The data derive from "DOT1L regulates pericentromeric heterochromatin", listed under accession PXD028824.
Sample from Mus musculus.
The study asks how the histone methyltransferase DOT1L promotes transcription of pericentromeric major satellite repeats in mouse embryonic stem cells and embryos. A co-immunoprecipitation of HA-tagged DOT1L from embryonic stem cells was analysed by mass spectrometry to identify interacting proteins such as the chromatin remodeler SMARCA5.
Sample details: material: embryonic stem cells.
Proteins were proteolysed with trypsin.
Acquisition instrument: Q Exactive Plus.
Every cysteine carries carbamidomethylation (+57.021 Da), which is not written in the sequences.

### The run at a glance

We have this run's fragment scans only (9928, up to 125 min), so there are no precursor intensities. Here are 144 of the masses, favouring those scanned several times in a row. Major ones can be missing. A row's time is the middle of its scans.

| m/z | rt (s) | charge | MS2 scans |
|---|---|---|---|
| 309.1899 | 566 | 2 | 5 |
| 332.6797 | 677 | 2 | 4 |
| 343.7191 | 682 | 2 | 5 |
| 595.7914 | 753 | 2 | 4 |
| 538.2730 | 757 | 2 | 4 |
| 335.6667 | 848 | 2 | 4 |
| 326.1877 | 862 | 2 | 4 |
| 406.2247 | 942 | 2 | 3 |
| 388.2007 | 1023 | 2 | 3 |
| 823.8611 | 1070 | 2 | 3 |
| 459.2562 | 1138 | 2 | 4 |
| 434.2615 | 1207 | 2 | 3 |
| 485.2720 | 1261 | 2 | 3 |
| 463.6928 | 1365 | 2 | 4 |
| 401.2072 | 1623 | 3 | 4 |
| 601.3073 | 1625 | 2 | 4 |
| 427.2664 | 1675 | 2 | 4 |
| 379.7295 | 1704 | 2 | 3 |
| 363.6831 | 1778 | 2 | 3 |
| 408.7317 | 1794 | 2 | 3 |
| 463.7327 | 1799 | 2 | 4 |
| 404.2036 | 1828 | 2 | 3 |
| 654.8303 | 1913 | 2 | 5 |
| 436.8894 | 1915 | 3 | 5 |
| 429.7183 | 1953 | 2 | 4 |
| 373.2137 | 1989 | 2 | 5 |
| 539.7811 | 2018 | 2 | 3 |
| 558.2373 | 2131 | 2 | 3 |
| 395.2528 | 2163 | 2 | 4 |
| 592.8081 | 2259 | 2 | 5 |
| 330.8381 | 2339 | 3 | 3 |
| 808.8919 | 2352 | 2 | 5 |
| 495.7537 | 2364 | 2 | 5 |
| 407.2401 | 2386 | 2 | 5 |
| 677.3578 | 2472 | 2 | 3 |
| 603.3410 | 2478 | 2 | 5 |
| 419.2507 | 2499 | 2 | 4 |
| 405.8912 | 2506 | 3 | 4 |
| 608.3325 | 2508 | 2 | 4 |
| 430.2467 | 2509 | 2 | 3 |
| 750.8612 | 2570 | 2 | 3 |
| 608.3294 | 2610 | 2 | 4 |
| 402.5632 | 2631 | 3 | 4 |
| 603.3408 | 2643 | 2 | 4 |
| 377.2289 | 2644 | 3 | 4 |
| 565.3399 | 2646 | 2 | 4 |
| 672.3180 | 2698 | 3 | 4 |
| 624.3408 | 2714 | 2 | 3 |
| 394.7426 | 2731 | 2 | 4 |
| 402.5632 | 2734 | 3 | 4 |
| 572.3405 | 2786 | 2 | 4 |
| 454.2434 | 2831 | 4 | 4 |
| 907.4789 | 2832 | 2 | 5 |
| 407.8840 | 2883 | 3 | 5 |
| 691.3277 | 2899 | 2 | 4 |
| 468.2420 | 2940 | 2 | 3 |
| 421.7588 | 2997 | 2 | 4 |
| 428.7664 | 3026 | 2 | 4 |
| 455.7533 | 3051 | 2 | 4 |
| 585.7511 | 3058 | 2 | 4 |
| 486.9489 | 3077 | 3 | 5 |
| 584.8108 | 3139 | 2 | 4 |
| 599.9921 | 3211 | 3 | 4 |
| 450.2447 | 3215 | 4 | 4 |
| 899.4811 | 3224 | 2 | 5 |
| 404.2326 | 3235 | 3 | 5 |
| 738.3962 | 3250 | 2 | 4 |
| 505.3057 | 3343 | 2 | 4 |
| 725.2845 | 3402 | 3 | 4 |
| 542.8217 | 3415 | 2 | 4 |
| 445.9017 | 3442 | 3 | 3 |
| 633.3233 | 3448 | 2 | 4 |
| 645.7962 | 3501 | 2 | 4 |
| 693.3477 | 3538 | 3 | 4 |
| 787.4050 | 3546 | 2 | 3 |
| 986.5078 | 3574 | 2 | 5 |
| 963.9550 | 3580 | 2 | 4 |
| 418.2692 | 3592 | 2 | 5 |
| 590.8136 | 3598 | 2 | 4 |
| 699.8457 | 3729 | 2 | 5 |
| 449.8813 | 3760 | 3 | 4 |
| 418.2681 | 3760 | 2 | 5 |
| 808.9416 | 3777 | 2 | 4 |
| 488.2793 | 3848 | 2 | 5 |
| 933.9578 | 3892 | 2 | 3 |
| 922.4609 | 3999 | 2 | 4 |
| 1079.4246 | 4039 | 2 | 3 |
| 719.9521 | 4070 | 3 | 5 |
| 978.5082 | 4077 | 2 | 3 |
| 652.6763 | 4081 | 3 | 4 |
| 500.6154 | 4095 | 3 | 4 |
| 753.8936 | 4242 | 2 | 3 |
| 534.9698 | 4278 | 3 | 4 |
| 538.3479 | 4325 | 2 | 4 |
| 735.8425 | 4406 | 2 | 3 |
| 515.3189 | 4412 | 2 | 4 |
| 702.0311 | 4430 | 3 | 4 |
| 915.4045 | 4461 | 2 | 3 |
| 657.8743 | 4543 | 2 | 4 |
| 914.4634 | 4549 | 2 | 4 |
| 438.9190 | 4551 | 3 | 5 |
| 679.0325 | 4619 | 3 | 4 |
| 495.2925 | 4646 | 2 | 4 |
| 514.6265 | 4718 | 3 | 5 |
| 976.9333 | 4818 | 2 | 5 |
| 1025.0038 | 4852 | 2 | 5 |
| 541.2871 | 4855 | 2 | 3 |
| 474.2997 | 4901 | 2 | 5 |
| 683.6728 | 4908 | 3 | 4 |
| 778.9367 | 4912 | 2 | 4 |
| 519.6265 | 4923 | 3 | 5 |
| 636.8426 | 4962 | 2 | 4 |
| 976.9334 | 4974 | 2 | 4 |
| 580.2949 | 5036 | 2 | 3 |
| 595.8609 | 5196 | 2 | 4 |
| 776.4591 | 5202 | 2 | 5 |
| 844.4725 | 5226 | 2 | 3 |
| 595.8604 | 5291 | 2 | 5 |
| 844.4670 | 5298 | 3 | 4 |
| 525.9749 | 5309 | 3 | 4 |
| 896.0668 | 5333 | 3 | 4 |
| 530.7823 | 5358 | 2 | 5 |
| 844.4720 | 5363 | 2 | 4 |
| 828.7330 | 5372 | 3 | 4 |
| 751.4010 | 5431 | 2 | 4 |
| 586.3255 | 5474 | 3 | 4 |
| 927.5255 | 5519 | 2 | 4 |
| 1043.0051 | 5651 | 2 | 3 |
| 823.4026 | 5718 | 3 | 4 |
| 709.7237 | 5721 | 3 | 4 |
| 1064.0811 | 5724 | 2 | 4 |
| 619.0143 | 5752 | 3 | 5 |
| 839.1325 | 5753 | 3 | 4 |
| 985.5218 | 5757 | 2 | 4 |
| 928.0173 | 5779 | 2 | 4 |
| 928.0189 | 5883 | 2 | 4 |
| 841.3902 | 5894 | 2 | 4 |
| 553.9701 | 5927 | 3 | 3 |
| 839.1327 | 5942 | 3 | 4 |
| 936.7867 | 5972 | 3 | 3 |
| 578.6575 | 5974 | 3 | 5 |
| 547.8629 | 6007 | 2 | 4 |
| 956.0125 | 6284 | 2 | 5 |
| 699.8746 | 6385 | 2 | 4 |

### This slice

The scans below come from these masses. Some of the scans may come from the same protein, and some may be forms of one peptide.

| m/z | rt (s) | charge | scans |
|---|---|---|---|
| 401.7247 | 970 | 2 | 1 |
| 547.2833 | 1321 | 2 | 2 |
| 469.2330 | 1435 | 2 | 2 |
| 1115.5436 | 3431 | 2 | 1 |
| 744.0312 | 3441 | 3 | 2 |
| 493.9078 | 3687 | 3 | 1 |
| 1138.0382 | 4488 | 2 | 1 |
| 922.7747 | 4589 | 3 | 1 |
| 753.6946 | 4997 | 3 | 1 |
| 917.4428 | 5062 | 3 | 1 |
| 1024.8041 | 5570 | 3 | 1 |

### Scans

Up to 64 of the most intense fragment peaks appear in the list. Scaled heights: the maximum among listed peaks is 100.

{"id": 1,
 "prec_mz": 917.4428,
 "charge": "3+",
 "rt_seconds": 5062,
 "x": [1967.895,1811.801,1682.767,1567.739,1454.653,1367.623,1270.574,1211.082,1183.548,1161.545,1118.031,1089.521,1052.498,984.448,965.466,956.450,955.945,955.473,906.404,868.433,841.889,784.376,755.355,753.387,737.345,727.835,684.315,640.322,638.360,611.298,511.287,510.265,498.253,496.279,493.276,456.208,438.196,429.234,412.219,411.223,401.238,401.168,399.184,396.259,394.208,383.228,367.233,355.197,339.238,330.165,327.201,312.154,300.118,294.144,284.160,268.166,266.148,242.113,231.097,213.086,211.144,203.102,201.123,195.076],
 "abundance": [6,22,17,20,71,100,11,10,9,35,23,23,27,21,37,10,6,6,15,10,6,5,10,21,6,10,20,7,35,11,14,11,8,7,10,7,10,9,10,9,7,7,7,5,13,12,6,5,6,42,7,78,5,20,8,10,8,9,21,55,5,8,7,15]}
Best match: ETVVSGPLGVEDISPSMSPDDKSFTR (confidence 99%)
Protein: TP53-binding protein 1 (Tp53bp1, P70399)
Fragment assignments: 1367.62 (y(12)), 312.15 (b(3)-H2O), 1454.65 (y(13)), 213.09 (b(2)-H2O), 330.17 (b(3)), 965.47 (y(8)), 1161.55 (y(22)++), 638.36 (y(5)), 1052.50 (y(9)), 1118.03 (y(21)++), 1089.52 (y(20)++), 1811.80 (y(16)), 984.45 (y(18)++), 753.39 (y(6)), 231.10 (b(2)), 684.32 (y(12)++), 1567.74 (y(14)), 1682.77 (y(15)), 906.40 (y(16)++), 1270.57 (y(11)), 510.27 (y(4)), 611.30 (int. PLGVED), 727.84 (y(13)++), 1211.08 (y(23)++), 956.45 (y(17)++ M+1), 268.17 (int. GPL), 411.22 (b(4)-H2O), 429.23 (b(4)), 1183.55 (y(10)), 242.11 (int. SGP), 498.25 (b(5)-H2O), 203.10 (a(2)), 456.21 (int. PDDK), 496.28 (int. PLGVE), 401.17 (int. GVED), 401.24 (a(4)), 201.12 (int. TV), 1967.90 (y(18)), 367.23 (int. PLGV), 955.95 (y(17)++), 841.89 (y(15)++), 300.12 (int. SPD), 784.38 (y(14)++), 355.20 (int. SGPL), 211.14 (int. PL)

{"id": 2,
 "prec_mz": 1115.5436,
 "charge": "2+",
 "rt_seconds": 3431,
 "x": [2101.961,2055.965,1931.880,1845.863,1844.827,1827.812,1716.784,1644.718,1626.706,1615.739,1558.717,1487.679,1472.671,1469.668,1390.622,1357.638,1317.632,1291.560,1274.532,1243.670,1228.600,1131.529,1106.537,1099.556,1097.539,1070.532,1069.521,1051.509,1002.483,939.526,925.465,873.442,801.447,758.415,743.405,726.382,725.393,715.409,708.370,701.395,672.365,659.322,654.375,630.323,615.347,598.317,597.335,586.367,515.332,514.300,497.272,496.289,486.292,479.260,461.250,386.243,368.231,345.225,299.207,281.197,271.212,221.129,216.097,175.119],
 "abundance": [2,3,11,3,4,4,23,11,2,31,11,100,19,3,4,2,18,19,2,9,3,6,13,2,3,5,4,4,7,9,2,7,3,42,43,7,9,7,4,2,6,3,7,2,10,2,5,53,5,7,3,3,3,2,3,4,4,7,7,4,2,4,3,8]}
Best match: KGISQTGAPVCEEDGDAGLGIR (confidence 99%)
Protein: TP53-binding protein 1 (Tp53bp1, P70399)
Fragment assignments: 1487.68 (y(14)), 586.37 (y(6)), 743.41 (b(8)), 758.42 (y(8)), 1615.74 (y(16)), 1716.78 (y(17)), 1291.56 (y(12)), 1472.67 (b(14)), 1106.54 (precursor-H2O++), 1644.72 (b(16)), 1558.72 (y(15)), 1931.88 (y(19)), 615.35 (b(6)), 725.39 (b(8)-H2O), 939.53 (b(10)), 175.12 (y(1)), 873.44 (y(9)), 1002.48 (y(10)), 299.21 (b(3)), 514.30 (b(5)), 715.41 (a(8)), 726.38 (b(8)-NH3), 345.23 (y(3)), 672.37 (b(7)), 1131.53 (y(11)), 515.33 (y(5)), 597.34 (b(6)-H2O), 368.23 (b(4)-H2O), 1827.81 (y(18)-NH3), 386.24 (b(4)), 281.20 (b(3)-H2O), 1390.62 (y(13)), 216.10 (int. SQ), 497.27 (b(5)-NH3), 496.29 (b(5)-H2O), 1228.60 (b(12)), 1469.67 (y(14)-H2O), 2055.97 (b(21)), 598.32 (b(6)-NH3), 1357.64 (b(13)), 701.40 (y(7)), 271.21 (a(3)), 1626.71 (b(16)-H2O), 1099.56 (b(11)), 1274.53 (y(12)-NH3)

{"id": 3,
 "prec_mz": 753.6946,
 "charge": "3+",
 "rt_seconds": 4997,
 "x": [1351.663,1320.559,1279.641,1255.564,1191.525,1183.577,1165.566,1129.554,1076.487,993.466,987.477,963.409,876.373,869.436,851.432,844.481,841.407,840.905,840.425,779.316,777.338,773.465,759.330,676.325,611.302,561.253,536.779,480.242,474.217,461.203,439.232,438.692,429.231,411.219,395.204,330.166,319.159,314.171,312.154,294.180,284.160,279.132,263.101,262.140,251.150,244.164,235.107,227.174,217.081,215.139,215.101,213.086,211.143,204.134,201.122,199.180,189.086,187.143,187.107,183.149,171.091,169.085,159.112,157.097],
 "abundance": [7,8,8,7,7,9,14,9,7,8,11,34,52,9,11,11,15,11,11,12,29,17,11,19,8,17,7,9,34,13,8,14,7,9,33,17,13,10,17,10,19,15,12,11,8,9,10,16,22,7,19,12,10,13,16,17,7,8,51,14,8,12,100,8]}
Relative to scan 1, the neutral mass is about 491.24 Da lighter. Recurring here: scan 1's b(3) and b(4). Shifted by that mass: that scan's y(6) to 262.14 (y(2) here), y(8) to 474.22 (y(4) here), y(9) to 561.25 (y(5) here), y(11) to 779.32 (y(7) here), y(12) to 876.37 (y(8) here).
Best match: ETVVSGPLGVEDISPSMSPDDK (confidence 99%)
Protein: TP53-binding protein 1 (Tp53bp1, P70399)
Fragment assignments: 876.37 (y(8)), 963.41 (y(9)), 474.22 (y(4)), 561.25 (y(5)), 312.15 (b(3)-H2O), 330.17 (b(3)), 438.69 (y(8)++), 1165.57 (b(12)-H2O), 779.32 (y(7)), 213.09 (b(2)-H2O), 262.14 (y(2)), 411.22 (b(4)-H2O), 1183.58 (b(12)), 611.30 (int. PLGVED), 1320.56 (y(12)), 429.23 (b(4)), 1191.53 (y(11)), 189.09 (y(3)++), 1076.49 (y(10))

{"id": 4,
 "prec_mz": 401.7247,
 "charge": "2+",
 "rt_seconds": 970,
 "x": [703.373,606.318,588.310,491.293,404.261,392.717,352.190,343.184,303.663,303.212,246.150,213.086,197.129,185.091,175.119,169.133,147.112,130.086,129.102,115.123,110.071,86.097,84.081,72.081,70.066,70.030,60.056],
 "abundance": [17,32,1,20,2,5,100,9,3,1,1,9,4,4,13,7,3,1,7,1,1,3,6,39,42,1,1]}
Best match: VPDSTKR (confidence 99%)
Protein: TP53-binding protein 1 (Tp53bp1, P70399)
Fragment assignments: 352.19 (y(6)++), 70.07 (immonium P), 72.08 (immonium V), 606.32 (y(5)), 491.29 (y(4)), 703.37 (y(6)), 175.12 (y(1)), 213.09 (int. PD), 343.18 (y(6)-H2O++), 169.13 (a(2)), 84.08 (immonium K-NH3), 392.72 (precursor-H2O++), 185.09 (int. PD-CO), 197.13 (b(2)), 303.66 (y(5)++), 404.26 (y(3)), 303.21 (y(2)), 246.15 (y(4)++), 588.31 (y(5)-H2O)

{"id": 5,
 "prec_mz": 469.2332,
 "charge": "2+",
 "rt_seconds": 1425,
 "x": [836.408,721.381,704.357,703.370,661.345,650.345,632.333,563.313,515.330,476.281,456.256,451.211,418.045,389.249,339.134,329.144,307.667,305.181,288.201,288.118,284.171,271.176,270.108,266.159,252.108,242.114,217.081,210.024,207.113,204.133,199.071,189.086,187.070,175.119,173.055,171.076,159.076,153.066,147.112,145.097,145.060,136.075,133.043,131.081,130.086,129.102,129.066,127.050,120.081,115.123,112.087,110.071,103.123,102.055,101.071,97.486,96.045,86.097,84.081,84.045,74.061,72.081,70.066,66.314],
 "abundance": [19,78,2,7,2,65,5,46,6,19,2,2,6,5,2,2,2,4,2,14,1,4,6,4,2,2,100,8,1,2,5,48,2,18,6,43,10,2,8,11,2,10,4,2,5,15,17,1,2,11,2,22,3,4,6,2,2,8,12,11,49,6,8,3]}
Best match: TDASSSTLR (confidence 99%)
Protein: TP53-binding protein 1 (Tp53bp1, P70399)
Fragment assignments: 217.08 (b(2)), 721.38 (y(7)), 650.35 (y(6)), 74.06 (a(1)), 189.09 (a(2)), 563.31 (y(5)), 476.28 (y(4)), 836.41 (y(8)), 175.12 (y(1)), 288.12 (b(3)), 159.08 (int. AS), 86.10 (immonium L/I), 703.37 (y(7)-H2O), 270.11 (b(3)-H2O), 389.25 (y(3)), 632.33 (y(6)-H2O), 199.07 (b(2)-H2O), 271.18 (y(2)-NH3), 187.07 (int. DA), 704.36 (y(7)-NH3), 131.08 (int. AS-CO), 112.09 (immonium R-NH3), 288.20 (y(2))

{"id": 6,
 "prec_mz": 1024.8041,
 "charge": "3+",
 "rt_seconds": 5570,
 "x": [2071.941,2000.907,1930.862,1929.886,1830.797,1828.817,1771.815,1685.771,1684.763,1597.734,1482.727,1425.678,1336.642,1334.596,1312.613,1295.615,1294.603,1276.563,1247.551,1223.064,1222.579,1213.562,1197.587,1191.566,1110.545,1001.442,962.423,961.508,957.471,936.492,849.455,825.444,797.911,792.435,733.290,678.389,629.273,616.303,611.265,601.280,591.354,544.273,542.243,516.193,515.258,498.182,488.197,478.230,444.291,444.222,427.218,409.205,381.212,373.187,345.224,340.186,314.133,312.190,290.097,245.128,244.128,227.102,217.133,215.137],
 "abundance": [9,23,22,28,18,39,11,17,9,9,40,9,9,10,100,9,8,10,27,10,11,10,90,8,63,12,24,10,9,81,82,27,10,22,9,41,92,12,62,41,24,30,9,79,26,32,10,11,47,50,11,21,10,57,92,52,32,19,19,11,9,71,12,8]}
Best match: SDSPEIPFQAATGSSDGLDSSSSGNSFVGLR (confidence 99%)
Protein: TP53-binding protein 1 (Tp53bp1, P70399)
Fragment assignments: 1312.61 (y(13)), 629.27 (b(6)), 345.22 (y(3)), 1197.59 (y(12)), 849.46 (y(8)), 936.49 (y(9)), 516.19 (b(5)), 227.10 (int. PE), 1110.55 (y(11)), 611.27 (b(6)-H2O), 373.19 (int. PFQ), 340.19 (int. PEI), 444.22 (int. PFQA), 444.29 (y(4)), 601.28 (a(6)), 678.39 (y(6)), 1482.73 (y(15)), 1828.82 (y(19)), 498.18 (b(5)-H2O), 314.13 (int. SPE), 1929.89 (y(20)), 515.26 (int. PFQAA), 591.35 (y(5)), 2000.91 (y(21)), 792.44 (y(7)), 290.10 (b(3)), 1685.77 (y(17) M+1), 217.13 (int. PF-CO), 1001.44 (b(9)), 616.30 (int. PFQAAT), 245.13 (int. PF), 1222.58 (y(25)++), 427.22 (int. SPEI), 1771.82 (y(18)), 488.20 (a(5)), 1213.56 (y(25)-H2O++), 1684.76 (y(17)), 1597.73 (y(16)), 2071.94 (y(22)), 244.13 (int. AAT), 1295.62 (y(13)-H2O M+1), 1425.68 (y(14)), 1294.60 (y(13)-H2O)

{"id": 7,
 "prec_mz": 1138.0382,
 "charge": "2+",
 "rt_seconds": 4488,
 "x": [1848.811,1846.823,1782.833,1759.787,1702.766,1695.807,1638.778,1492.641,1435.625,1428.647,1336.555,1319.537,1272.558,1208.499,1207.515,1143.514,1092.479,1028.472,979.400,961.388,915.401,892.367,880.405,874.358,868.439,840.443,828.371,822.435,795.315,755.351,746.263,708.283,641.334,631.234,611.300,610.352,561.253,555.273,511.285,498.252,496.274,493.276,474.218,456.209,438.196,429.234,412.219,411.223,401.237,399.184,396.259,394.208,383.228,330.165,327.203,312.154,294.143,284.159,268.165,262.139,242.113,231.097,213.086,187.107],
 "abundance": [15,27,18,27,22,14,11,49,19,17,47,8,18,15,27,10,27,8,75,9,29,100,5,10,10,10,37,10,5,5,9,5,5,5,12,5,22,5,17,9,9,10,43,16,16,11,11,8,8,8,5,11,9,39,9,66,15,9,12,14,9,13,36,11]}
Compared with scan 3, the neutral mass is about 16.00 Da heavier. Shared peaks include scan 3's b(3), b(4), y(2), y(4) and y(5). Shifted by that mass: that scan's y(7) to 795.32, y(8) to 892.37, y(9) to 979.40, y(10) to 1092.48, y(11) to 1207.52.
Best match: ETVVSGPLGVEDISPSM(ox)SPDDK (confidence 99%)
Protein: TP53-binding protein 1 (Tp53bp1, P70399)
Fragment assignments: 892.37 (y(8)), 979.40 (y(9)), 312.15 (b(3)-H2O), 1492.64 (y(14)), 1336.56 (y(12)), 474.22 (y(4)), 330.17 (b(3)), 828.37 (y(8)-CH4SO), 213.09 (b(2)-H2O), 915.40 (y(18)-NH3++), 1846.82 (y(18)), 1207.52 (y(11)), 1092.48 (y(10)), 1759.79 (y(17)), 561.25 (y(5)), 1702.77 (y(16)), 1435.63 (y(13)), 1272.56 (y(12)-CH4SO), 1782.83 (y(18)-CH4SO), 1428.65 (y(14)-CH4SO), 456.21 (y(4)-H2O), 1695.81 (y(17)-CH4SO), 262.14 (y(2)), 231.10 (b(2)), 268.17 (int. GPL), 611.30 (int. PLGVED), 187.11 (int. VS), 1638.78 (y(16)-CH4SO), 429.23 (b(4)), 822.44 (b(9)-H2O), 874.36 (y(8)-H2O), 840.44 (b(9)), 1143.51 (y(11)-CH4SO), 498.25 (b(5)-H2O), 496.27 (int. PLGVE), 242.11 (int. SGP), 961.39 (y(9)-H2O), 411.22 (b(4)-H2O), 401.24 (a(4)), 1319.54 (y(12)-NH3), 555.27 (b(6)-H2O), 631.23 (int. PSM(ox)SPD), 708.28 (y(6)), 795.32 (y(7)), 880.41 (y(17)++)

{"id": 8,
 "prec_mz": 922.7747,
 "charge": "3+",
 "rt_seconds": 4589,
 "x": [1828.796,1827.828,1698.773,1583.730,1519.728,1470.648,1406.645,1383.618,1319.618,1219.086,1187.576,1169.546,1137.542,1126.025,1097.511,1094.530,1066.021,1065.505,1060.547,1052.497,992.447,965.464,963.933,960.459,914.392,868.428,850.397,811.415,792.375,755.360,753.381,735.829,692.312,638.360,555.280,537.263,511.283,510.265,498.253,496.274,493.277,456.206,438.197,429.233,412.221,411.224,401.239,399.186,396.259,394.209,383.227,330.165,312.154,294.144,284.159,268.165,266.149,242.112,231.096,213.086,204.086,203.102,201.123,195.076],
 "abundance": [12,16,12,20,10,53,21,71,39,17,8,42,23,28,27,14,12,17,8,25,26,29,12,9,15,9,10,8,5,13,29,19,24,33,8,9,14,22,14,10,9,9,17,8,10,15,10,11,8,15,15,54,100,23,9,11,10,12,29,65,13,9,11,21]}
Against scan 1, the neutral mass is about 16.00 Da heavier. Shared peaks include scan 1's b(2), b(3), b(4), y(4), y(5), y(6), y(8) and y(9). Shifted by that mass, divided by the ion's charge: scan 1's y(12) to 1383.62, y(12)++ to 692.31, y(13) to 1470.65, y(13)++ to 735.83, y(14) to 1583.73.
Best match: ETVVSGPLGVEDISPSM(ox)SPDDKSFTR (confidence 99%)
Protein: TP53-binding protein 1 (Tp53bp1, P70399)
Fragment assignments: 312.15 (b(3)-H2O), 1383.62 (y(12)), 213.09 (b(2)-H2O), 330.17 (b(3)), 1470.65 (y(13)), 1169.55 (y(22)++), 1319.62 (y(12)-CH4SO), 638.36 (y(5)), 753.38 (y(6)), 231.10 (b(2)), 965.46 (y(8)), 1126.03 (y(21)++), 1097.51 (y(20)++), 992.45 (y(18)++), 1052.50 (y(9)), 692.31 (y(12)++), 1137.54 (y(22)-CH4SO++), 510.27 (y(4)), 1406.65 (y(13)-CH4SO), 1583.73 (y(14)), 735.83 (y(13)++), 1219.09 (y(23)++), 411.22 (b(4)-H2O), 498.25 (b(5)-H2O), 963.93 (y(17)++), 242.11 (int. SGP), 1698.77 (y(15)), 201.12 (int. TV), 268.17 (int. GPL), 496.27 (int. PLGVE), 850.40 (y(7)-H2O), 1519.73 (y(14)-CH4SO), 401.24 (a(4)), 456.21 (int. PDDK), 203.10 (a(2)), 429.23 (b(4)), 555.28 (b(6)-H2O), 792.38 (y(14)++)

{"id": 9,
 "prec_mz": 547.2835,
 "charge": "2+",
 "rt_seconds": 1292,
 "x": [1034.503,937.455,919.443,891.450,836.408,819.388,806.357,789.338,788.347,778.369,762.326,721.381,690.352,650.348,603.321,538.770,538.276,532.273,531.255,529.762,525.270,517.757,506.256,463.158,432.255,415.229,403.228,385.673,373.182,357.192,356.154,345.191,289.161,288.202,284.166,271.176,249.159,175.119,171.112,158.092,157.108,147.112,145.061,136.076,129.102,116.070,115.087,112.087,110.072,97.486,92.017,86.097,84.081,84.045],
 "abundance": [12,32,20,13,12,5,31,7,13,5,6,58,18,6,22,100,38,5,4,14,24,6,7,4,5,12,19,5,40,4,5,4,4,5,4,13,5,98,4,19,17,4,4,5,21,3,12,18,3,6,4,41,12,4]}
Against scan 5, this peptide measures about 156.10 Da heavier. Recurring here: that scan's y(1), y(2), y(6), y(7) and y(8). Shifted by that mass: that scan's b(2) to 373.18 (b(3) here).
Best match: RTDASSSTLR (confidence 99%)
Protein: TP53-binding protein 1 (Tp53bp1, P70399)
Fragment assignments: 538.77 (precursor-NH3++), 175.12 (y(1)), 721.38 (y(7)), 86.10 (immonium L/I), 373.18 (b(3)), 538.28 (precursor-H2O++), 937.46 (y(9)), 806.36 (b(8)), 919.44 (b(9)), 158.09 (y(1)-NH3), 112.09 (immonium R-NH3), 157.11 (y(1)-H2O), 891.45 (a(9)), 788.35 (b(8)-H2O), 271.18 (y(2)-NH3), 836.41 (y(8)), 789.34 (b(8)-NH3), 650.35 (y(6)), 819.39 (y(8)-NH3), 288.20 (y(2)), 778.37 (a(8)), 356.15 (b(3)-NH3), 345.19 (a(3)), 531.26 (b(5))

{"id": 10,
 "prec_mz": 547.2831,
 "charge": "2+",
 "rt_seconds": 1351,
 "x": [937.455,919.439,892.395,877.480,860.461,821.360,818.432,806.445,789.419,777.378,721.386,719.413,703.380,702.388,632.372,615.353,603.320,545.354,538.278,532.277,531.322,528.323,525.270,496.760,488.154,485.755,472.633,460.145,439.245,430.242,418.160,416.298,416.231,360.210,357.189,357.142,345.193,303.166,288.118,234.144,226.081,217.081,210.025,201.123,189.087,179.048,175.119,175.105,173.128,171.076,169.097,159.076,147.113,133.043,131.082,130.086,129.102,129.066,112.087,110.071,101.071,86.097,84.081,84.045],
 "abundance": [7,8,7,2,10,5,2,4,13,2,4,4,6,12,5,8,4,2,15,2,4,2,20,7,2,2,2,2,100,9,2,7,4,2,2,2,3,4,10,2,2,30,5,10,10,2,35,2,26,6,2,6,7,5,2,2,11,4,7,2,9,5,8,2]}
Compared with scan 5, this peptide measures about 156.10 Da heavier. Shared peaks include that scan's b(2), b(3) and y(1). Moved by the same mass: scan 5's y(3) to 545.35 (y(4) here), y(5) to 719.41 (y(6) here), y(6) to 806.45 (y(7) here), y(7) to 877.48 (y(8) here).
Best match: TDASSSTLRR (confidence 99%)
Protein: TP53-binding protein 1 (Tp53bp1, P70399)
Fragment assignments: 439.25 (y(8)++), 175.12 (y(1)), 217.08 (b(2)), 538.28 (precursor-H2O++), 789.42 (y(7)-NH3), 702.39 (y(6)-NH3), 288.12 (b(3)), 189.09 (a(2)), 860.46 (y(8)-NH3), 430.24 (y(8)-H2O++), 919.44 (b(9)), 615.35 (y(5)-NH3), 496.76 (y(9)++), 112.09 (immonium R-NH3), 159.08 (int. AS), 86.10 (immonium L/I), 719.41 (y(6)), 806.45 (y(7)), 360.21 (y(6)++), 528.32 (y(4)-NH3), 545.35 (y(4)), 357.14 (b(4)-H2O), 877.48 (y(8)), 131.08 (int. AS-CO)

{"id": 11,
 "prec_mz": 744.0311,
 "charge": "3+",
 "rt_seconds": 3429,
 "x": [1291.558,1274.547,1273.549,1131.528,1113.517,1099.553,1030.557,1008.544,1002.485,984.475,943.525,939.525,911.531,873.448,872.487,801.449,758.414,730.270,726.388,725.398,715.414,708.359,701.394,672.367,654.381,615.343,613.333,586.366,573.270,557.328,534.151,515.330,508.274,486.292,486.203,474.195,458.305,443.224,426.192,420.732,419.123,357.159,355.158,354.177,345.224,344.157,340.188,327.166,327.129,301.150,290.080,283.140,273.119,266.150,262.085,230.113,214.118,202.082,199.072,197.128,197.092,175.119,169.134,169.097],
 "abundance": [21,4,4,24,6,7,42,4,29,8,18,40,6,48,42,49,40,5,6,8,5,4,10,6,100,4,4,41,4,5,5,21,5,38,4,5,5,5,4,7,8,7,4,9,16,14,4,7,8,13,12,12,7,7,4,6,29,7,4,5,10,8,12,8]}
Same neutral mass as scan 2, at another charge and at about the same time. The peaks in common include that scan's y(5), y(6), y(7), y(8), y(9), y(10), y(11) and y(12).
Best match: KGISQTGAPVCEEDGDAGLGIR (confidence 99%)
Protein: TP53-binding protein 1 (Tp53bp1, P70399)
Fragment assignments: 873.45 (y(9)), 586.37 (y(6)), 758.41 (y(8)), 939.53 (b(10)), 1002.49 (y(10)), 1131.53 (y(11)), 515.33 (y(5)), 1291.56 (y(12)), 345.22 (y(3)), 290.08 (int. CE), 169.13 (int. PV-CO), 701.39 (y(7)), 169.10 (b(2)-NH3), 175.12 (y(1)), 984.48 (y(10)-H2O), 725.40 (b(8)-H2O), 419.12 (int. CEE), 420.73 (b(9)++), 1099.55 (b(11)), 327.17 (int. TGAP), 357.16 (int. PVC), 672.37 (b(7)), 1113.52 (y(11)-H2O), 911.53 (a(10)), 230.11 (int. QT), 197.13 (int. PV), 534.15 (int. CEED), 730.27 (int. PVCEED), 458.31 (y(4)), 1274.55 (y(12)-H2O M+1), 262.09 (int. CE-CO), 1273.55 (y(12)-H2O), 486.20 (int. PVCE), 615.34 (b(6))

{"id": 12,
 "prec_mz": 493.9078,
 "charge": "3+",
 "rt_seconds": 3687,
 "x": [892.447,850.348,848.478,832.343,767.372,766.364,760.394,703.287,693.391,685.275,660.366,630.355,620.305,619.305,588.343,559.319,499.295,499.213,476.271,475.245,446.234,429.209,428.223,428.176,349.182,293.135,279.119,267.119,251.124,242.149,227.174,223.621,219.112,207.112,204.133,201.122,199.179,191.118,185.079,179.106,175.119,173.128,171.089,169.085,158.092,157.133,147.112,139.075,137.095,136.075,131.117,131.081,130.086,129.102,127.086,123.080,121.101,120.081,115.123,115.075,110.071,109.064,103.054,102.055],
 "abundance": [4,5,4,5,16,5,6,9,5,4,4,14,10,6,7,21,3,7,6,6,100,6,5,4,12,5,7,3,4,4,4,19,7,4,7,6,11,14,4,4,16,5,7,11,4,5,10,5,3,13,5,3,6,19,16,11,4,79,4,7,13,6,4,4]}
Best match: ASGTEAADFALPSSR (confidence 99%)
Protein: TP53-binding protein 1 (Tp53bp1, P70399)
Fragment assignments: 446.23 (y(4)), 120.08 (immonium F), 559.32 (y(5)), 223.62 (y(4)++), 175.12 (y(1)), 191.12 (int. FA-CO), 630.36 (y(6)), 349.18 (y(3)), 703.29 (b(8)), 219.11 (int. FA), 499.21 (b(6)-H2O), 429.21 (y(4)-NH3), 760.39 (y(7)-NH3), 832.34 (b(9)-H2O), 850.35 (b(9)), 428.22 (y(4)-H2O), 102.06 (immonium E), 428.18 (b(5)-H2O), 158.09 (y(1)-NH3), 892.45 (y(8)), 685.28 (b(8)-H2O), 131.08 (a(2))

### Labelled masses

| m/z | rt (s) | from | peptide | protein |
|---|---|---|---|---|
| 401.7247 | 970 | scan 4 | VPDSTKR | Tp53bp1 |
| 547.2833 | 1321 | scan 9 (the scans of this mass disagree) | RTDASSSTLR | Tp53bp1 |
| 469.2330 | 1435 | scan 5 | TDASSSTLR | Tp53bp1 |
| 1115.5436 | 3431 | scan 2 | KGISQTGAPVCEEDGDAGLGIR | Tp53bp1 |
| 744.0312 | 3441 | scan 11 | KGISQTGAPVCEEDGDAGLGIR | Tp53bp1 |
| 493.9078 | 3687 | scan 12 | ASGTEAADFALPSSR | Tp53bp1 |
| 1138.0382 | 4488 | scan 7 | ETVVSGPLGVEDISPSM(ox)SPDDK | Tp53bp1 |
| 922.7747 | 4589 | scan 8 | ETVVSGPLGVEDISPSM(ox)SPDDKSFTR | Tp53bp1 |
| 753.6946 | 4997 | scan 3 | ETVVSGPLGVEDISPSMSPDDK | Tp53bp1 |
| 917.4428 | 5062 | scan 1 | ETVVSGPLGVEDISPSMSPDDKSFTR | Tp53bp1 |
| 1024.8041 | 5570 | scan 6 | SDSPEIPFQAATGSSDGLDSSSSGNSFVGLR | Tp53bp1 |

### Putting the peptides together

- Scans 1, 2, 3, 4, 5, 6, 7, 8, 9, 10, 11 and 12: 9 peptides of TP53-binding protein 1 (Tp53bp1, P70399). These scans cover residues 1338-1352, 1362-1383, 1410-1435 and 1440-1487 of its 1969 residues.